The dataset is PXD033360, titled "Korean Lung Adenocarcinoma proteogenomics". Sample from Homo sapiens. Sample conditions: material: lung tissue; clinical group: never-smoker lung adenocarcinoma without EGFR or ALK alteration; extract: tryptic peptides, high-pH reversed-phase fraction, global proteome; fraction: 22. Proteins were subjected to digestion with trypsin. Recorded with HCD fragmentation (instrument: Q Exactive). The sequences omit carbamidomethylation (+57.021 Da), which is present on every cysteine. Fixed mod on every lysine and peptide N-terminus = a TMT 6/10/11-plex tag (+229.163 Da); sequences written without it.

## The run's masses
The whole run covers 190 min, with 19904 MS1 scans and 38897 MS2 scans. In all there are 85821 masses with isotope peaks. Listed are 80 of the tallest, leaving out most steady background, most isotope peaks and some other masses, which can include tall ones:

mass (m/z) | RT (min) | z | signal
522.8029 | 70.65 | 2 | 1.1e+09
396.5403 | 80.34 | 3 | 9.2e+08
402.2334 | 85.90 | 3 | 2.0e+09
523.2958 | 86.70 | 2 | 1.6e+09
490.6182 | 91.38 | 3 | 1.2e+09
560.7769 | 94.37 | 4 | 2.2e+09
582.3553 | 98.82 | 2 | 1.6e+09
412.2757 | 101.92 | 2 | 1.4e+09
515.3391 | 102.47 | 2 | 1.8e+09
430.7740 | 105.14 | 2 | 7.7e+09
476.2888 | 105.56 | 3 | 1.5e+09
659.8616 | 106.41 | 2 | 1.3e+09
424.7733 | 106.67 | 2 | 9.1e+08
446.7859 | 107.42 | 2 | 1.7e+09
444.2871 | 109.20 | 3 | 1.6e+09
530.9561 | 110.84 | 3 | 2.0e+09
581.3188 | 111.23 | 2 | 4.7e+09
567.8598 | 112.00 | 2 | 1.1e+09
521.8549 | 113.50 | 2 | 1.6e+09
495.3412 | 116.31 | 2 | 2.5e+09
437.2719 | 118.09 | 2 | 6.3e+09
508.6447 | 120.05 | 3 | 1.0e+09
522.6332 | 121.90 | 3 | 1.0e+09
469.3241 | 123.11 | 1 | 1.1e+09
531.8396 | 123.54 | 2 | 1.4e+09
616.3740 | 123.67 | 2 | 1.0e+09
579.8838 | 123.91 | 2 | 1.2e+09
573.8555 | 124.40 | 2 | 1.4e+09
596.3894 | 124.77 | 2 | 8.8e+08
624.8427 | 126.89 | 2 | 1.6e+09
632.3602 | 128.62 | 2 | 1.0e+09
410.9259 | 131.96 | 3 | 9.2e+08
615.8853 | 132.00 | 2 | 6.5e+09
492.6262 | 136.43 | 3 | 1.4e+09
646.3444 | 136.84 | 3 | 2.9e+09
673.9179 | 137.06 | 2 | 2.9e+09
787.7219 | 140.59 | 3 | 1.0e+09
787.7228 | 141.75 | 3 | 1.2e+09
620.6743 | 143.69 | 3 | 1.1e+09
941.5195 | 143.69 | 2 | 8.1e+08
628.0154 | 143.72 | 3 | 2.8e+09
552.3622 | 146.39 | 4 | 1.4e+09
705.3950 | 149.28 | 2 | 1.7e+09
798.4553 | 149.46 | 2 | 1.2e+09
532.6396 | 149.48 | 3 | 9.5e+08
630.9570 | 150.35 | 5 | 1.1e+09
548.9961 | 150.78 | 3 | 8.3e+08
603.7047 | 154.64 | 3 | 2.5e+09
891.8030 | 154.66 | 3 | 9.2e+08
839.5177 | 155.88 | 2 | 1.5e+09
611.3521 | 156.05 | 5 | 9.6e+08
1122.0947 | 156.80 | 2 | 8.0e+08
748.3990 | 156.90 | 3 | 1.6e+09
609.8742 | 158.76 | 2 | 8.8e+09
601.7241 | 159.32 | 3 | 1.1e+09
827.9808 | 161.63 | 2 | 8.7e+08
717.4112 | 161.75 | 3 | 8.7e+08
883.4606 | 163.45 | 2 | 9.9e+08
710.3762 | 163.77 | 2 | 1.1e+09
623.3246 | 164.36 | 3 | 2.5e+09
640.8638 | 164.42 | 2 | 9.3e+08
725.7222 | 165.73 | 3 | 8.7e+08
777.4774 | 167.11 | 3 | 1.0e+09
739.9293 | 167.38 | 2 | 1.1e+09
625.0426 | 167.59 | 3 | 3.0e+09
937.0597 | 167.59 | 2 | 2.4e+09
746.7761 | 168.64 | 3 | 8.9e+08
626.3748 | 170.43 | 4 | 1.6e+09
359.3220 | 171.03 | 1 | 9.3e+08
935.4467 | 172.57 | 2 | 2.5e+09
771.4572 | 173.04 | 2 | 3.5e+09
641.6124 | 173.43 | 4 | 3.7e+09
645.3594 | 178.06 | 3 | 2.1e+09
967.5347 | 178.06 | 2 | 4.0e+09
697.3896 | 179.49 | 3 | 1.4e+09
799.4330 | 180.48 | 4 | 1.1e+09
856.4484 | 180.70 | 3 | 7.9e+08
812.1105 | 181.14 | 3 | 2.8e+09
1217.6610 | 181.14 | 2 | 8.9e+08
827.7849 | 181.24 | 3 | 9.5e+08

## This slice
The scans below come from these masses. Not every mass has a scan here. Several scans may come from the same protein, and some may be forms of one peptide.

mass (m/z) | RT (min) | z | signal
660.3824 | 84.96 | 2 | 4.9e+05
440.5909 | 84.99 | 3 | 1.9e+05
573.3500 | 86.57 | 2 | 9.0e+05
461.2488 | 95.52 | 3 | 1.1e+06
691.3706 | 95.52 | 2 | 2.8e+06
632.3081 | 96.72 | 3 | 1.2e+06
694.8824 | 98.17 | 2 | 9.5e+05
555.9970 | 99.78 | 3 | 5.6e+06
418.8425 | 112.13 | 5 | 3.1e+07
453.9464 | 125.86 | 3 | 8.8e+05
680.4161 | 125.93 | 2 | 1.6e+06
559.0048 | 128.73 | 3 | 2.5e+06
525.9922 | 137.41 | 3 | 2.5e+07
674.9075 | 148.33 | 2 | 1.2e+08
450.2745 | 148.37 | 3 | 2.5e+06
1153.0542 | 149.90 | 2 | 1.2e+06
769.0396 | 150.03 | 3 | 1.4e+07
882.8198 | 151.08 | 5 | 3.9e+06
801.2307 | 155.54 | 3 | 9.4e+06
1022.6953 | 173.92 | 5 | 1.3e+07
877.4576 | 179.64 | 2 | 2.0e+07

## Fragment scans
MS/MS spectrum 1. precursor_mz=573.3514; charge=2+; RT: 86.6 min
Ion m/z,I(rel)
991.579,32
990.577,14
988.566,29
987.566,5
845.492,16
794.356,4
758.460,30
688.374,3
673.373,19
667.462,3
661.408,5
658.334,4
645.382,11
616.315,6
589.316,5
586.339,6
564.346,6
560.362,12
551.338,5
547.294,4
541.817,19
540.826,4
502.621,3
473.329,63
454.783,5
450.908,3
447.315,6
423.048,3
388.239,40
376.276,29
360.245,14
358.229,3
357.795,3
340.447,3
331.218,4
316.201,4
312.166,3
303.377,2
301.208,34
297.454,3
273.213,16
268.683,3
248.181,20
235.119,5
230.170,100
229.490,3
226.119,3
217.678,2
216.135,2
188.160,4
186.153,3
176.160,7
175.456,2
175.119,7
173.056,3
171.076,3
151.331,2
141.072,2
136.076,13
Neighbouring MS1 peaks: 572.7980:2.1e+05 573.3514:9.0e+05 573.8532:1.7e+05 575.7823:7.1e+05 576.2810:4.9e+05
Sequence: ASPTSPK (very strong, 99%)
Fragment matches:
m/z 230.170: intact tag
m/z 273.213: a1
m/z 301.208: b1
m/z 360.245: a2
m/z 376.276: y1
m/z 388.239: b2
m/z 473.329: y2
m/z 560.362: y3
m/z 564.346: prec-H2O^2
m/z 586.339: b4
m/z 661.408: y4
m/z 673.373: b5
m/z 758.460: y5
m/z 845.492: y6

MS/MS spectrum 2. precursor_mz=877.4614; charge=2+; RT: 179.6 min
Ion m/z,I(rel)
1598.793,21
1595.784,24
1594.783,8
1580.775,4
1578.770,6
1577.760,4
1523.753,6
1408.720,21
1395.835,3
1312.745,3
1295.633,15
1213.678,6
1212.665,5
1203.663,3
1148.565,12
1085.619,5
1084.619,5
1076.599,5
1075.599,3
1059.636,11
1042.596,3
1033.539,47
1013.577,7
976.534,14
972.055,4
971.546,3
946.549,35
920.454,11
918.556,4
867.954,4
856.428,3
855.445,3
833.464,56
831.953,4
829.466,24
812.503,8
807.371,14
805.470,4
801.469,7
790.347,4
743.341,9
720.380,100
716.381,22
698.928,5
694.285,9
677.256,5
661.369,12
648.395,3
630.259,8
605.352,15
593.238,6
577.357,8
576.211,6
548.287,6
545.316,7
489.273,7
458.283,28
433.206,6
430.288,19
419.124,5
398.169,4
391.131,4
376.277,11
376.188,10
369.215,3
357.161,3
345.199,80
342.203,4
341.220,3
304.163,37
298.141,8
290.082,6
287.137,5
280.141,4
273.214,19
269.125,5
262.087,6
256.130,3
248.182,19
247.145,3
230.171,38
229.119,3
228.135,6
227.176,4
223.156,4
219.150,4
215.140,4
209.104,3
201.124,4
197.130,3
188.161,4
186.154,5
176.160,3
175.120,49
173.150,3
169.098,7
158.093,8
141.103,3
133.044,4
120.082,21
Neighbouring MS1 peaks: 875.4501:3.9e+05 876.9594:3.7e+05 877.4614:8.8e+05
Sequence: DLFDLILTCEER selected as M+1 (very strong, 99%)
Fragment matches:
m/z 120.082: Imm-F
m/z 133.044: Imm-C(cam)
m/z 158.093: y1-NH3
m/z 175.120: y1
m/z 197.130: LT-H2O internal
m/z 201.124: DL-CO internal
m/z 215.140: LT internal
m/z 227.176: LI internal
m/z 229.119: DL internal
m/z 230.171: intact tag
m/z 262.087: TC internal
m/z 287.137: y2-NH3
m/z 290.082: CE internal
m/z 304.163: y2
m/z 342.203: DLI internal
m/z 345.199: b1
m/z 376.188: LFD internal
m/z 391.131: TCE internal
m/z 419.124: CEE internal
m/z 430.288: a2
m/z 433.206: y3
m/z 458.283: b2
m/z 489.273: LFDL internal
m/z 576.211: y4-NH3
m/z 577.357: a3
m/z 593.238: y4
m/z 605.352: b3
m/z 677.256: y5-NH3
m/z 694.285: y5
m/z 720.380: b4
m/z 790.347: y6-NH3
m/z 805.470: a5
m/z 807.371: y6
m/z 833.464: b5
m/z 867.954: prec-H2O^2
m/z 918.556: a6
m/z 920.454: y7
m/z 946.549: b6
m/z 1033.539: y8
m/z 1059.636: b7
m/z 1148.565: y9
m/z 1295.633: y10
m/z 1408.720: y11

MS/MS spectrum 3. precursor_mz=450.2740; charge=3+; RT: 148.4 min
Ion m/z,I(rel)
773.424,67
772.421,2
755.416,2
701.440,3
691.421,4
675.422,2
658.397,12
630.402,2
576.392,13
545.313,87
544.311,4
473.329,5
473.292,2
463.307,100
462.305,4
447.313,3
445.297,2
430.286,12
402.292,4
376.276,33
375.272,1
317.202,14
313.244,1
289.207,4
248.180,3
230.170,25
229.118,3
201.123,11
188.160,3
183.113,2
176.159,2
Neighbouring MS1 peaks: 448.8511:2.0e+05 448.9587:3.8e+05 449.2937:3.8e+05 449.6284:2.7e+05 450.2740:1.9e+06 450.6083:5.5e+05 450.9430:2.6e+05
Sequence: SLDLDISK (very strong, 99%)
Fragment matches:
m/z 183.113: IS-H2O internal
m/z 201.123: IS internal
m/z 229.118: LD internal
m/z 230.170: intact tag
m/z 289.207: a1
m/z 317.202: b1
m/z 376.276: y1
m/z 402.292: a2
m/z 430.286: b2
m/z 445.297: y2-H2O
m/z 463.307: y2
m/z 545.313: b3
m/z 576.392: y3
m/z 630.402: a4
m/z 658.397: b4
m/z 691.421: y4
m/z 755.416: b5-H2O
m/z 773.424: b5

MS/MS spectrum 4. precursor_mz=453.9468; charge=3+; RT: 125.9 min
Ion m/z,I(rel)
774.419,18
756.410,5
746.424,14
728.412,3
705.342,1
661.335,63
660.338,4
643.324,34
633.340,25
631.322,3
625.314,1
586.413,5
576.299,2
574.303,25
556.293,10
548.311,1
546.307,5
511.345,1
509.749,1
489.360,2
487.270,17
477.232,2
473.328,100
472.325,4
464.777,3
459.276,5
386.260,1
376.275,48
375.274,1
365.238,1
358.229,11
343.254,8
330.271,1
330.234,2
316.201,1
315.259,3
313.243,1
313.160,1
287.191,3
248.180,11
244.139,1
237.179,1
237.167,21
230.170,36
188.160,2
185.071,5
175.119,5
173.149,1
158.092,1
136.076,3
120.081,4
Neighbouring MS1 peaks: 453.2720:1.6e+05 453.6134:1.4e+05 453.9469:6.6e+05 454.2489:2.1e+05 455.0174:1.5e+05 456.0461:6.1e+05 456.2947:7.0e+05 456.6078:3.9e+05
Sequence: GAESSILPK (very strong, 99%)
Fragment matches:
m/z 230.170: intact tag
m/z 237.167: y2^2
m/z 287.191: b1
m/z 330.234: a2
m/z 358.229: b2
m/z 376.275: y1
m/z 459.276: a3
m/z 473.328: y2
m/z 487.270: b3
m/z 546.307: a4
m/z 556.293: b4-H2O
m/z 574.303: b4
m/z 586.413: y3
m/z 633.340: a5
m/z 643.324: b5-H2O
m/z 661.335: b5
m/z 746.424: a6
m/z 756.410: b6-H2O
m/z 774.419: b6

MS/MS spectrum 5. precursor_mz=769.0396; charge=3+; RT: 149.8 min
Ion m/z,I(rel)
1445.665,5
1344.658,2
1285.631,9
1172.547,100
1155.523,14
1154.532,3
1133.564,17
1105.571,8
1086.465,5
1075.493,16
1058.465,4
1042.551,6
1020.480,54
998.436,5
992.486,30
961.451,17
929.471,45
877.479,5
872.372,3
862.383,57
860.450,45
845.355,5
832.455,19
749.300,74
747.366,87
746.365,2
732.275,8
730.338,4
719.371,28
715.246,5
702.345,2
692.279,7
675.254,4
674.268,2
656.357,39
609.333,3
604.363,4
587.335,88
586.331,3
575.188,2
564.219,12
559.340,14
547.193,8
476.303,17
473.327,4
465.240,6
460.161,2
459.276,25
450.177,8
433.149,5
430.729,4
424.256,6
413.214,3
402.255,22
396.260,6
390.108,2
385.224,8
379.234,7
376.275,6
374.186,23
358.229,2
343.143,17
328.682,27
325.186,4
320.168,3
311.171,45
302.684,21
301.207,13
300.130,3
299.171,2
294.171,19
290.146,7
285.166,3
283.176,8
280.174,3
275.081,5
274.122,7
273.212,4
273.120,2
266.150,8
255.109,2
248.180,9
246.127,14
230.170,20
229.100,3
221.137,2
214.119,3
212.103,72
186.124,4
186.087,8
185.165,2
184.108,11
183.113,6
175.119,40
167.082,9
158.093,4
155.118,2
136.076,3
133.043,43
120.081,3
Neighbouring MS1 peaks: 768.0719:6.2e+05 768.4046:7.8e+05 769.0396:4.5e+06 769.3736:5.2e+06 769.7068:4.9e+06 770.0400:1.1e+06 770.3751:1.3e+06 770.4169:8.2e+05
Sequence: ATGQCLCLPNVIGQNCDR (very strong, 99%)
Fragment matches:
m/z 133.043: Imm-C(cam)
m/z 158.093: y1-NH3
m/z 175.119: y1
m/z 184.108: PN-CO internal
m/z 186.087: GQ internal
m/z 186.124: NV-CO internal
m/z 212.103: PN internal
m/z 214.119: NV internal
m/z 230.170: intact tag
m/z 246.127: CL-CO internal
m/z 273.120: y2-NH3
m/z 273.212: a1
m/z 274.122: CL internal
m/z 275.081: NC internal
m/z 290.146: y2
m/z 299.171: IGQ internal
m/z 300.130: GQN internal
m/z 301.207: b1
m/z 311.171: PNV internal
m/z 325.186: LPN internal
m/z 390.108: NCD internal
m/z 402.255: b2
m/z 413.214: IGQN internal
m/z 424.256: LPNV internal
m/z 433.149: y3-NH3
m/z 450.177: y3
m/z 459.276: b3
m/z 460.161: GQNC internal
m/z 547.193: y4-NH3
m/z 559.340: a4
m/z 564.219: y4
m/z 587.335: b4
m/z 609.333: PNVIGQ internal
m/z 674.268: y5-H2O
m/z 675.254: y5-NH3
m/z 692.279: y5
m/z 719.371: a5
m/z 730.338: b5-NH3
m/z 732.275: y6-NH3
m/z 747.366: b5
m/z 749.300: y6
m/z 832.455: a6
m/z 845.355: y7-NH3
m/z 860.450: b6
m/z 862.383: y7
m/z 961.451: y8
m/z 992.486: a7
m/z 1020.480: b7
m/z 1058.465: y9-NH3
m/z 1075.493: y9
m/z 1105.571: a8
m/z 1133.564: b8
m/z 1154.532: y10-H2O
m/z 1155.523: y10-NH3
m/z 1172.547: y10
m/z 1285.631: y11
m/z 1344.658: b10
m/z 1445.665: y12

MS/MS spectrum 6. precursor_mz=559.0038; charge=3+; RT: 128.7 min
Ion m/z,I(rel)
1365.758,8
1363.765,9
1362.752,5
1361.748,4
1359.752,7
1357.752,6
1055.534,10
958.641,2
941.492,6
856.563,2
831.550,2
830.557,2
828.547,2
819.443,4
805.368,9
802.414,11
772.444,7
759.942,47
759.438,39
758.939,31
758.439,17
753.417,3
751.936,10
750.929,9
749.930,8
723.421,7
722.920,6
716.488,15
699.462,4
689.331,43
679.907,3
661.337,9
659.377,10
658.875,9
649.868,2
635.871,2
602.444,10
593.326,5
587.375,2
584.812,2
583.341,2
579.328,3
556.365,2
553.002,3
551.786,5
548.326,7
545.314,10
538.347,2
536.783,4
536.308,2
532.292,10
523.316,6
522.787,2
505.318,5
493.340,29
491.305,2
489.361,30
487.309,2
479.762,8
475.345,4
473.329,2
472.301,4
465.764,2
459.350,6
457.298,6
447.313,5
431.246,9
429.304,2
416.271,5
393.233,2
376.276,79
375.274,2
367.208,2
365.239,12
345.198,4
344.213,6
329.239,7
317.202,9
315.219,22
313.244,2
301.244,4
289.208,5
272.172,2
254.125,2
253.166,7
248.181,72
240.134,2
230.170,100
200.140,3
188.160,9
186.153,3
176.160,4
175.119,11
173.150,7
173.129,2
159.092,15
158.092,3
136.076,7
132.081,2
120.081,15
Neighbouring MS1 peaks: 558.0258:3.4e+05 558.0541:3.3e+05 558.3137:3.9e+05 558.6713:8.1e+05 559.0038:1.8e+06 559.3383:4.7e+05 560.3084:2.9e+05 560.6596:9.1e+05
Sequence: SNEELRNLIK selected as M+1 (very strong, 99%)
Fragment matches:
m/z 230.170: intact tag
m/z 289.208: a1
m/z 317.202: b1
m/z 376.276: y1
m/z 431.246: b2
m/z 479.762: b6^2
m/z 489.361: y2
m/z 493.340: y6^2
m/z 532.292: a3
m/z 536.783: b7^2
m/z 584.812: b8-NH3^2
m/z 593.326: b8^2
m/z 602.444: y3
m/z 649.868: b9^2
m/z 661.337: a4
m/z 689.331: b4
m/z 699.462: y4-NH3
m/z 716.488: y4
m/z 802.414: b5
m/z 941.492: b6-NH3
m/z 1055.534: b7-NH3

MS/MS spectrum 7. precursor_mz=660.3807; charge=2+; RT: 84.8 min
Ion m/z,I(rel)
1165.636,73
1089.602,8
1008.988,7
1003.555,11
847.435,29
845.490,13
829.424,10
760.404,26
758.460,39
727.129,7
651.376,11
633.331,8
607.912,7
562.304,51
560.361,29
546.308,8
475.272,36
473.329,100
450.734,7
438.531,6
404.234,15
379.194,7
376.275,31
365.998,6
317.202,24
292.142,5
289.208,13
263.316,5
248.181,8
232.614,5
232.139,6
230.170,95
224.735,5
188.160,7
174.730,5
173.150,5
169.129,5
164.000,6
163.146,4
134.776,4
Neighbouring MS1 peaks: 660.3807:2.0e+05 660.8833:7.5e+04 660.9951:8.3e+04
Against scan 1, the neutral mass is about 174.06 Da heavier. Shared peaks include scan 1's y1, y2, y3, y5 and y6. Moved by the same mass: that scan's b1 to 475.272 (b3 here), b2 to 562.304 (b4 here), b4 to 760.404 (b6 here), b5 to 847.435 (b7 here).
Sequence: SSASPTSPK (very strong, 99%)
Fragment matches:
m/z 230.170: intact tag
m/z 289.208: a1
m/z 317.202: b1
m/z 376.275: y1
m/z 404.234: b2
m/z 473.329: y2
m/z 475.272: b3
m/z 560.361: y3
m/z 562.304: b4
m/z 651.376: prec-H2O^2
m/z 758.460: y5
m/z 760.404: b6
m/z 829.424: b7-H2O
m/z 845.490: y6
m/z 847.435: b7
m/z 1003.555: y8

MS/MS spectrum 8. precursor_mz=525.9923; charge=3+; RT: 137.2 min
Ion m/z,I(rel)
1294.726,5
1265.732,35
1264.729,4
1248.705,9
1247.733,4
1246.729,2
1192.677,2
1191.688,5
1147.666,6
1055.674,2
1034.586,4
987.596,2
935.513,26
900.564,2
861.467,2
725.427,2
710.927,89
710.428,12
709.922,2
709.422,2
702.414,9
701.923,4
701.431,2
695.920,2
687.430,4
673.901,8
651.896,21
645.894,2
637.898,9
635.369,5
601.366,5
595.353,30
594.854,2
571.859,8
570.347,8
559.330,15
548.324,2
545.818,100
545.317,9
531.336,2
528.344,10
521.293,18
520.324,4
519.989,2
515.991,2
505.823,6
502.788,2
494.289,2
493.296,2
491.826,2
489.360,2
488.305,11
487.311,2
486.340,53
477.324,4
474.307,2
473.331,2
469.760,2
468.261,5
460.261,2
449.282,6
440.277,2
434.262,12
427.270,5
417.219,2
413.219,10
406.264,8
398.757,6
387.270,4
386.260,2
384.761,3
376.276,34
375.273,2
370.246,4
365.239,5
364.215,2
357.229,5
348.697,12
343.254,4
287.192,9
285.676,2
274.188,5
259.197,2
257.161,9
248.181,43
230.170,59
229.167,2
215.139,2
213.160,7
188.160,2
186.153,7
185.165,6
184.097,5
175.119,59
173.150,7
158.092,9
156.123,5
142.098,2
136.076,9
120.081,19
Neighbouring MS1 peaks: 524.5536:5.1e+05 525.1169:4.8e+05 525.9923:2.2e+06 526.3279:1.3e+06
Sequence: GFSPKDVLVR (very strong, 99%)
Fragment matches:
m/z 120.081: Imm-F
m/z 158.092: y1-NH3
m/z 175.119: y1
m/z 185.165: VL-CO internal
m/z 213.160: VL internal
m/z 230.170: intact tag
m/z 257.161: y2-NH3
m/z 259.197: a1
m/z 274.188: y2
m/z 287.192: b1
m/z 370.246: y3-NH3
m/z 387.270: y3
m/z 406.264: a2
m/z 434.262: b2
m/z 486.340: y4
m/z 488.305: b5^2
m/z 493.296: a3
m/z 519.989: prec-H2O^3
m/z 521.293: b3
m/z 528.344: y7^2
m/z 545.818: b6^2
m/z 570.347: PKD internal
m/z 571.859: y8^2
m/z 595.353: b7^2
m/z 601.366: y5
m/z 651.896: b8^2
m/z 701.431: b9^2
m/z 1055.674: y7

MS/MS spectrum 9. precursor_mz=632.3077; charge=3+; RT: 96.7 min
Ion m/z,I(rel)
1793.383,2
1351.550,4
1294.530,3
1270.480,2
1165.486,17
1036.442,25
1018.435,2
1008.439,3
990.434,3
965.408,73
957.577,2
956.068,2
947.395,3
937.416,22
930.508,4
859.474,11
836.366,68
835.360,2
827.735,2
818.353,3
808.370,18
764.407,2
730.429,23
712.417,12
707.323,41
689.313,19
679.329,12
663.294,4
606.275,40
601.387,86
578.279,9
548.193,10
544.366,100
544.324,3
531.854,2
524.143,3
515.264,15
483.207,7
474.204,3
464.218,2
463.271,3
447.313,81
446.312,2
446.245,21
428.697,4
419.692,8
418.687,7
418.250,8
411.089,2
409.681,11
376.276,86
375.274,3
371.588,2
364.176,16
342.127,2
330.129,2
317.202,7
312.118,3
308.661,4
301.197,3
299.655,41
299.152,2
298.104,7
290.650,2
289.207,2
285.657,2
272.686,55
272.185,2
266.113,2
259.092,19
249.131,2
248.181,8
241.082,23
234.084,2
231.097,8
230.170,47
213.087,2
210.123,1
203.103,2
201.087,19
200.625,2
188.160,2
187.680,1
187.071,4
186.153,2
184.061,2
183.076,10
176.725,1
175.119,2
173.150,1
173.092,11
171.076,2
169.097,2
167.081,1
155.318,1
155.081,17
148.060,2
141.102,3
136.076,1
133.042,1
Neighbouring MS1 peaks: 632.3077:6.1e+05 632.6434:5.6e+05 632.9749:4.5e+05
Sequence: SECTEEAEEGPAK (very strong, 99%)
Fragment matches:
m/z 133.042: Imm-C(cam)
m/z 141.102: PA-CO internal
m/z 155.081: GP internal
m/z 169.097: PA internal
m/z 173.092: EA-CO internal
m/z 183.076: EA-H2O internal
m/z 187.071: EG internal
m/z 201.087: EA internal
m/z 203.103: TE-CO internal
m/z 213.087: TE-H2O internal
m/z 230.170: intact tag
m/z 231.097: TE internal
m/z 241.082: EE-H2O internal
m/z 259.092: EE internal
m/z 272.686: y3^2
m/z 289.207: a1
m/z 301.197: y4^2
m/z 312.118: EEA-H2O internal
m/z 317.202: b1
m/z 330.129: EEA internal
m/z 376.276: y1
m/z 418.250: a2
m/z 446.245: b2
m/z 447.313: y2
m/z 544.366: y3
m/z 578.279: a3
m/z 601.387: y4
m/z 606.275: b3
m/z 679.329: a4
m/z 689.313: b4-H2O
m/z 707.323: b4
m/z 712.417: y5-H2O
m/z 730.429: y5
m/z 808.370: a5
m/z 818.353: b5-H2O
m/z 836.366: b5
m/z 859.474: y6
m/z 930.508: y7
m/z 937.416: a6
m/z 947.395: b6-H2O
m/z 965.408: b6
m/z 1018.435: b7-H2O
m/z 1036.442: b7
m/z 1165.486: b8
m/z 1294.530: b9
m/z 1351.550: b10

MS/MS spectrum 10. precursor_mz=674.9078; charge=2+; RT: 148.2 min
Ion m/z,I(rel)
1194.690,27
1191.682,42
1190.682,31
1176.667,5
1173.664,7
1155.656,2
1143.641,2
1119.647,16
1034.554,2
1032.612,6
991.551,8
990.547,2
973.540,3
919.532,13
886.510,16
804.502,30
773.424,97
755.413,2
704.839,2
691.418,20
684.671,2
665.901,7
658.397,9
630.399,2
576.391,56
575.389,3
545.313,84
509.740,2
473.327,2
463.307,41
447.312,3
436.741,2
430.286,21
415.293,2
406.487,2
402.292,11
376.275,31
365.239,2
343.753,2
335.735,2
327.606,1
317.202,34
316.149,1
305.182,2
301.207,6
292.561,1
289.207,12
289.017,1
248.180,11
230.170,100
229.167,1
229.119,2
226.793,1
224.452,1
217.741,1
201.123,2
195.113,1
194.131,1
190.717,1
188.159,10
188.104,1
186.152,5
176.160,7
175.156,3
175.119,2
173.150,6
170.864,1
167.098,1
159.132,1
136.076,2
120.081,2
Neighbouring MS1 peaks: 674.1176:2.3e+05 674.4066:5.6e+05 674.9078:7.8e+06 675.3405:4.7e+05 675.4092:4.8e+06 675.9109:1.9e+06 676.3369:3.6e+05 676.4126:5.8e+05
Same neutral mass as scan 3, in a different charge state and at about the same time. The peaks in common include that scan's b2, b3, b4, b5, y1, y2, y3 and y4.
Sequence: SLDLDISK (very strong, 99%)
Fragment matches:
m/z 201.123: IS internal
m/z 229.119: LD internal
m/z 230.170: intact tag
m/z 289.207: a1
m/z 316.149: DIS internal
m/z 317.202: b1
m/z 376.275: y1
m/z 402.292: a2
m/z 430.286: b2
m/z 463.307: y2
m/z 545.313: b3
m/z 576.391: y3
m/z 630.399: a4
m/z 658.397: b4
m/z 665.901: prec-H2O^2
m/z 691.418: y4
m/z 755.413: b5-H2O
m/z 773.424: b5
m/z 804.502: y5
m/z 886.510: b6
m/z 919.532: y6
m/z 973.540: b7
m/z 1032.612: y7

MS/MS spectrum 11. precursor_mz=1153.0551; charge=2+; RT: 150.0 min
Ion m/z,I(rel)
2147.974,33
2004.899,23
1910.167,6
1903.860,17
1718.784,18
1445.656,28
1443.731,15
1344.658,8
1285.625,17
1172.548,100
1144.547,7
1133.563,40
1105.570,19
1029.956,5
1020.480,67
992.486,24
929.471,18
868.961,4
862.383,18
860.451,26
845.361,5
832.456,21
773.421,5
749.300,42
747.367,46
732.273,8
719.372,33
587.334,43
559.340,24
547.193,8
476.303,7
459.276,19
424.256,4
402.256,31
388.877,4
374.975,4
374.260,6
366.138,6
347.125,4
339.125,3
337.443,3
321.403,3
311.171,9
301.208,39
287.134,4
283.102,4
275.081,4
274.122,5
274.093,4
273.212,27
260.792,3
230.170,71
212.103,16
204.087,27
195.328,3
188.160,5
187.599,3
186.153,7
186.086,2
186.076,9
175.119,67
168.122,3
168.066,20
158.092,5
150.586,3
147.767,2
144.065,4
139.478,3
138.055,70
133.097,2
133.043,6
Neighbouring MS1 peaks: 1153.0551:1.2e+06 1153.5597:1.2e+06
Same neutral mass as scan 5, at another charge and at about the same time. The peaks in common include that scan's b8, b10, y1, y6, y7, y10, y11 and y12.
Sequence: ATGQCLCLPNVIGQNCDR (very strong, 99%)
Fragment matches:
m/z 133.043: Imm-C(cam)
m/z 158.092: y1-NH3
m/z 175.119: y1
m/z 186.086: GQ internal
m/z 212.103: PN internal
m/z 230.170: intact tag
m/z 273.212: a1
m/z 274.122: CL internal
m/z 275.081: NC internal
m/z 287.134: TGQ internal
m/z 301.208: b1
m/z 311.171: PNV internal
m/z 374.260: a2
m/z 402.256: b2
m/z 424.256: LPNV internal
m/z 459.276: b3
m/z 547.193: y4-NH3
m/z 559.340: a4
m/z 587.334: b4
m/z 719.372: a5
m/z 732.273: y6-NH3
m/z 747.367: b5
m/z 749.300: y6
m/z 832.456: a6
m/z 845.361: y7-NH3
m/z 860.451: b6
m/z 862.383: y7
m/z 992.486: a7
m/z 1020.480: b7
m/z 1105.570: a8
m/z 1133.563: b8
m/z 1144.547: prec-NH3^2
m/z 1172.548: y10
m/z 1285.625: y11
m/z 1344.658: b10
m/z 1443.731: b11
m/z 1445.656: y12
m/z 1718.784: y14
m/z 1903.860: y16
m/z 2004.899: y17

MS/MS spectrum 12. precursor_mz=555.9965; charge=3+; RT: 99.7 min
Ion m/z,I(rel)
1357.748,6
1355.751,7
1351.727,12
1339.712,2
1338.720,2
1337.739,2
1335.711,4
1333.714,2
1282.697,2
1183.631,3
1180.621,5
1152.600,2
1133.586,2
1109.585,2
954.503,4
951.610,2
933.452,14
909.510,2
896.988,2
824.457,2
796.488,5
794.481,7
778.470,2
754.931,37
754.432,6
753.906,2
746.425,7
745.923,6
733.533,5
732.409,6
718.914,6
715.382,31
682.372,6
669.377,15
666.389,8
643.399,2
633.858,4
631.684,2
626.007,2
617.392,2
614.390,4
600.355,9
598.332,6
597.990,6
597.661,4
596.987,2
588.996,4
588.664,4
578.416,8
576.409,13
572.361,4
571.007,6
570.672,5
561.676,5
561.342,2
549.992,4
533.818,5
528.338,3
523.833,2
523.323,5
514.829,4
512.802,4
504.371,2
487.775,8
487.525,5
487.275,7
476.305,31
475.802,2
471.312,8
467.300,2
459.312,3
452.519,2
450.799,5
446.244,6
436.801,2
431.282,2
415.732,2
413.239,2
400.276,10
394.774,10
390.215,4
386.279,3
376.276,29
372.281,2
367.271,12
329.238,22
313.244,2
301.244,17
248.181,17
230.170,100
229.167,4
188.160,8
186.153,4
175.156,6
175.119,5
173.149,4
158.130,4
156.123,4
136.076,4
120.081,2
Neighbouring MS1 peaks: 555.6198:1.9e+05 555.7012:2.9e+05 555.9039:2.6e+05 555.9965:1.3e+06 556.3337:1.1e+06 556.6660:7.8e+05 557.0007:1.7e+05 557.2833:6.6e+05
Sequence: VAAEDW(diox)KK (strong, 90%)
Fragment matches:
m/z 230.170: intact tag
m/z 301.244: a1
m/z 329.238: b1
m/z 367.271: y2^2
m/z 372.281: a2
m/z 376.276: y1
m/z 400.276: b2
m/z 471.312: b3
m/z 476.305: y3^2
m/z 533.818: y4^2
m/z 549.992: prec-H2O^3
m/z 572.361: a4
m/z 600.355: b4
m/z 633.858: y6^2
m/z 669.377: y7^2
m/z 715.382: b5
m/z 733.533: y2
m/z 933.452: b6
m/z 951.610: y3
m/z 1337.739: y7

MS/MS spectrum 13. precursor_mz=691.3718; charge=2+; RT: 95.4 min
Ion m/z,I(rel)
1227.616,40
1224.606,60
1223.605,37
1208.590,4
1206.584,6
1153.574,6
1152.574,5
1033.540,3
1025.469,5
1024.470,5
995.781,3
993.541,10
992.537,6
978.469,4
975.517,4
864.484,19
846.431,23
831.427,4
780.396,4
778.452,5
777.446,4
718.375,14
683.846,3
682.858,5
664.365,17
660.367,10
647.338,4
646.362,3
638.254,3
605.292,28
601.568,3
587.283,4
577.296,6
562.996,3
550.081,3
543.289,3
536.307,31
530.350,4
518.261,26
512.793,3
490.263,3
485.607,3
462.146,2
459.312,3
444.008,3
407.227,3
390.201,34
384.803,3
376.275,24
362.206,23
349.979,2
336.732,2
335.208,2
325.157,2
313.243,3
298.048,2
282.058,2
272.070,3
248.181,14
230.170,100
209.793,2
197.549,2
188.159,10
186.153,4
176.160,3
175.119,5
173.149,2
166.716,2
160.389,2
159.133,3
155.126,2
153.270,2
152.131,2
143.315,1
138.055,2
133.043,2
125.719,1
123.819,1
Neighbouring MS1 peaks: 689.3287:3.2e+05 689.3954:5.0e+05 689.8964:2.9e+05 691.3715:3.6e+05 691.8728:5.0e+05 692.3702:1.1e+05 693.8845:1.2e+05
Sequence: CQSLQCK (strong, 95%)
Fragment matches:
m/z 133.043: Imm-C(cam)
m/z 230.170: intact tag
m/z 362.206: a1
m/z 376.275: y1
m/z 390.201: b1
m/z 490.263: a2
m/z 518.261: b2
m/z 536.307: y2
m/z 577.296: a3
m/z 587.283: b3-H2O
m/z 605.292: b3
m/z 647.338: y3-NH3
m/z 664.365: y3
m/z 682.858: prec-NH3^2
m/z 718.375: b4
m/z 777.446: y4
m/z 846.431: b5
m/z 864.484: y5
m/z 975.517: y6-NH3
m/z 992.537: y6

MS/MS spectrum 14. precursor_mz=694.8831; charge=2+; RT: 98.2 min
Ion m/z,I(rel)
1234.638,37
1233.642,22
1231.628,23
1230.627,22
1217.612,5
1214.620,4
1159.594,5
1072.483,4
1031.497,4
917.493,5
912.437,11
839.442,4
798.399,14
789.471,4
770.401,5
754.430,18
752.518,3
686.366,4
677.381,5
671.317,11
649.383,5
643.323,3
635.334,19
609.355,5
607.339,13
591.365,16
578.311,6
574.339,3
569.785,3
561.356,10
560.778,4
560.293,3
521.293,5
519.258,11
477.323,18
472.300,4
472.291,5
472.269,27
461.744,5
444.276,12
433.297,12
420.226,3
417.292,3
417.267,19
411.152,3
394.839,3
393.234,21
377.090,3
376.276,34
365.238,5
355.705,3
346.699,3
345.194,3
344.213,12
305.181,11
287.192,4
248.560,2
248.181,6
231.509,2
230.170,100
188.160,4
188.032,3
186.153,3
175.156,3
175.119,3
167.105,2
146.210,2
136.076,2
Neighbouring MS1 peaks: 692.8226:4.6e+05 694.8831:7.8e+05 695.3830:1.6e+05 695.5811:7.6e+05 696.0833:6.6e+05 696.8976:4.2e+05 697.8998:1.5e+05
Sequence: GGQYYNTK (very strong, 99%)
Fragment matches:
m/z 136.076: Imm-Y
m/z 230.170: intact tag
m/z 287.192: b1
m/z 344.213: b2
m/z 376.276: y1
m/z 444.276: a3
m/z 472.269: b3
m/z 477.323: y2
m/z 574.339: y3-NH3
m/z 591.365: y3
m/z 607.339: a4
m/z 635.334: b4
m/z 686.366: prec-NH3^2
m/z 754.430: y4
m/z 770.401: a5
m/z 798.399: b5
m/z 912.437: b6
m/z 917.493: y5

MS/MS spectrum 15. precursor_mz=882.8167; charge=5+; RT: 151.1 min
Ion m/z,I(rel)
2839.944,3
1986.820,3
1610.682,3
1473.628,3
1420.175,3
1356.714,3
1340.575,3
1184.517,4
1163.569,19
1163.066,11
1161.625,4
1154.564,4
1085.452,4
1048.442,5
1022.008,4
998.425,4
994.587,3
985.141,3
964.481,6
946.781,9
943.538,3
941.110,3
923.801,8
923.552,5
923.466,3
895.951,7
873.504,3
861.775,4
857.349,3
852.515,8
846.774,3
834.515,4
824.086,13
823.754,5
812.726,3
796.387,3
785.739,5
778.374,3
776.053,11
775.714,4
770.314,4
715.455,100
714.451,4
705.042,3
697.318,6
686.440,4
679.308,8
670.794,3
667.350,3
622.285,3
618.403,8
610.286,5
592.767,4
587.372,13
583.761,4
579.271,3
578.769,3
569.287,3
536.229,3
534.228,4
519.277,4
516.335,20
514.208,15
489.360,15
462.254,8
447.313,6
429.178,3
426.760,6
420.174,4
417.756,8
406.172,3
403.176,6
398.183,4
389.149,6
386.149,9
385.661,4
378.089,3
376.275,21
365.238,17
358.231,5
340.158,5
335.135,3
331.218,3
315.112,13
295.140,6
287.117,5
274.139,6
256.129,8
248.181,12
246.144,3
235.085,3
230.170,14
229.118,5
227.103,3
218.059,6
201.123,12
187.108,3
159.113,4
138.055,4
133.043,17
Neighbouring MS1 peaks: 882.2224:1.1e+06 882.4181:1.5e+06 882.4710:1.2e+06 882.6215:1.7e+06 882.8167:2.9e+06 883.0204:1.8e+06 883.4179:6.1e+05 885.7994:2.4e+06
Sequence: DLCGCYSVSSVLPGCAQPWN(deam)HGETFTCTAAHPELK selected as M+1 (weak, 55%); alternatively DLCGCYSVSSVLPGCAQ(deam)PWNHGETFTCTAAHPELK selected as M+1 (very weak, 20%); alternatively DLCGCYSVSSVLPGCAQPWNHGETFTCTAAHPELK selected as M+2 (very weak, 15%)
A deamidated peptide is hard to tell from a heavier isotope of the unmodified one.
Fragment matches (first sequence):
m/z 133.043: Imm-C(cam)
m/z 230.170: intact tag
m/z 256.129: SVS-H2O internal
m/z 274.139: SVS internal
m/z 315.112: PGC internal
m/z 358.231: y4^2
m/z 376.275: y1
m/z 378.089: CGC internal
m/z 386.149: PGCA internal
m/z 417.756: y5-H2O^2
m/z 426.760: y5^2
m/z 489.360: y2
m/z 514.208: PGCAQ internal
m/z 618.403: y3
m/z 715.455: y4
m/z 852.515: y5
m/z 895.951: y14^2
m/z 923.552: y6
m/z 964.481: y15^2
m/z 994.587: y7
m/z 998.425: b6
m/z 1085.452: b7
m/z 1154.564: y18-H2O^2
m/z 1163.569: y18^2
m/z 1184.517: b8
m/z 1340.575: b10-H2O
m/z 1356.714: y10

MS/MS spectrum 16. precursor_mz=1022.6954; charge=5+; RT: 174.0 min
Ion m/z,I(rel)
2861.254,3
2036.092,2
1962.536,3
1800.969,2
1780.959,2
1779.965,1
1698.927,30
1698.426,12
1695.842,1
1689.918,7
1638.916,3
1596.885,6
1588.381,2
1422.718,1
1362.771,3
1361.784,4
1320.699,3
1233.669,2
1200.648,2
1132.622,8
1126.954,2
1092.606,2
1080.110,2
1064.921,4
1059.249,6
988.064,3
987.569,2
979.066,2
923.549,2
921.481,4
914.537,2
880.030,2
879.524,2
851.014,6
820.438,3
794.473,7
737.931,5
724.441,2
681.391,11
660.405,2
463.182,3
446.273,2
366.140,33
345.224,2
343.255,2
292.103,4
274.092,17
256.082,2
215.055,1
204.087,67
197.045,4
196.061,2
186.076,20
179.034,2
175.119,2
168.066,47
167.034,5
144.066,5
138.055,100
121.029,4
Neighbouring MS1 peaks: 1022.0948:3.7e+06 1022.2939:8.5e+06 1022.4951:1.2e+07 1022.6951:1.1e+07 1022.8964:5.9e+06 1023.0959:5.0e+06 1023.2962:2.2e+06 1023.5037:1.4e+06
Sequence: LSLHRPALEDLLLGSEANLTCTLTGLR with an N-glycan of about 1915 Da, composition not settled, taking the precursor as the M+2 isotope peak (strong, 90%)
Fragment matches:
m/z 138.055: HexNAc fragment oxonium
m/z 144.066: HexNAc fragment oxonium
m/z 168.066: HexNAc-2H2O oxonium
m/z 175.119: y1
m/z 186.076: HexNAc-H2O oxonium
m/z 204.087: HexNAc oxonium
m/z 343.255: b1
m/z 345.224: y3
m/z 366.140: HexHexNAc oxonium
m/z 446.273: y4
m/z 660.405: y6
m/z 681.391: b10^2
m/z 737.931: b11^2
m/z 794.473: b12^2
m/z 820.438: y7
m/z 851.014: b13^2
m/z 879.524: b14^2
m/z 880.030: b14^2+i
m/z 914.537: b15-NH3^2
m/z 921.481: y8
m/z 979.066: b16-NH3^2
m/z 987.569: b16^2
m/z 988.064: b16^2+i
m/z 1064.921: Y0^3
m/z 1080.110: b18^2
m/z 1132.622: Y1^3
m/z 1361.784: b10
m/z 1596.885: Y0^2
m/z 1698.426: Y1^2
m/z 1698.927: Y1^2+i

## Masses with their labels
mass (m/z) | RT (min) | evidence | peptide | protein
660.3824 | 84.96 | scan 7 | SSASPTSPK | Immunoglobulin alpha-2 heavy chain (P0DOX2)
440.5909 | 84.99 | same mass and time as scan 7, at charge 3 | SSASPTSPK | Immunoglobulin alpha-2 heavy chain (P0DOX2)
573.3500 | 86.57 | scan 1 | ASPTSPK | Immunoglobulin alpha-2 heavy chain (P0DOX2) (or a close relative)
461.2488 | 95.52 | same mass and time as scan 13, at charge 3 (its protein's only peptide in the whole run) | CQSLQCK | TMEM63A (rests on one peptide)
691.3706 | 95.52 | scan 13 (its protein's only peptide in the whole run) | CQSLQCK | TMEM63A (rests on one peptide)
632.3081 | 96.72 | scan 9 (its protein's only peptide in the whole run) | SECTEEAEEGPAK | NCOR2 (rests on one peptide)
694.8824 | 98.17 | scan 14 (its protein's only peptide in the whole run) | GGQYYNTK | GPKOW (rests on one peptide)
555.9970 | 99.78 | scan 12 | VAAEDW(diox)KK | Immunoglobulin alpha-2 heavy chain (P0DOX2) (or a close relative)
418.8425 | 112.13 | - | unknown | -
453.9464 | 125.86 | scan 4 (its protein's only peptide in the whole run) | GAESSILPK | ATP11B (rests on one peptide)
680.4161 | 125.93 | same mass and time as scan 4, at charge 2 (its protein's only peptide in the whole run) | GAESSILPK | ATP11B (rests on one peptide)
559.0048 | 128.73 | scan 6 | SNEELRNLIK selected as M+1 | LAMB1
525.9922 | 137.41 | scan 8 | GFSPKDVLVR | Immunoglobulin alpha-2 heavy chain (P0DOX2) (or a close relative)
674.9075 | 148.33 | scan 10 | SLDLDISK | ACAA2
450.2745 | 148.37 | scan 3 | SLDLDISK | ACAA2
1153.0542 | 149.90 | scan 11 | ATGQCLCLPNVIGQNCDR | LAMB1
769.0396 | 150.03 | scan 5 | ATGQCLCLPNVIGQNCDR | LAMB1
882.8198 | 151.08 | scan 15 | DLCGCYSVSSVLPGCAQPWN(deam)HGETFTCTAAHPELK selected as M+1 (uncertain) | Immunoglobulin alpha-2 heavy chain (P0DOX2) (or a close relative)
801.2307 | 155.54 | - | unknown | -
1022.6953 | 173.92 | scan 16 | LSLHRPALEDLLLGSEANLTCTLTGLR, glycosylated (about 1915 Da of glycan, composition uncertain), taking the precursor as the M+2 isotope peak | Immunoglobulin alpha-2 heavy chain (P0DOX2) (or a close relative)
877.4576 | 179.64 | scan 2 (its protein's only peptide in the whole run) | DLFDLILTCEER selected as M+1 | SSU72 (rests on one peptide)

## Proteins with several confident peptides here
- Scans 1, 7, 8, 12, 15 and 16: 6 peptides of Immunoglobulin alpha-2 heavy chain (P0DOX2). These scans cover residues 114-122, 229-255, 280-314, 356-365 and 402-409 of its 455 residues. 5 of the peptides could also come from a close relative.
- Scans 5, 6 and 11: 2 peptides of Laminin subunit beta-1 (LAMB1, P07942). These scans cover residues 1050-1067 and 1496-1505 of its 1786 residues.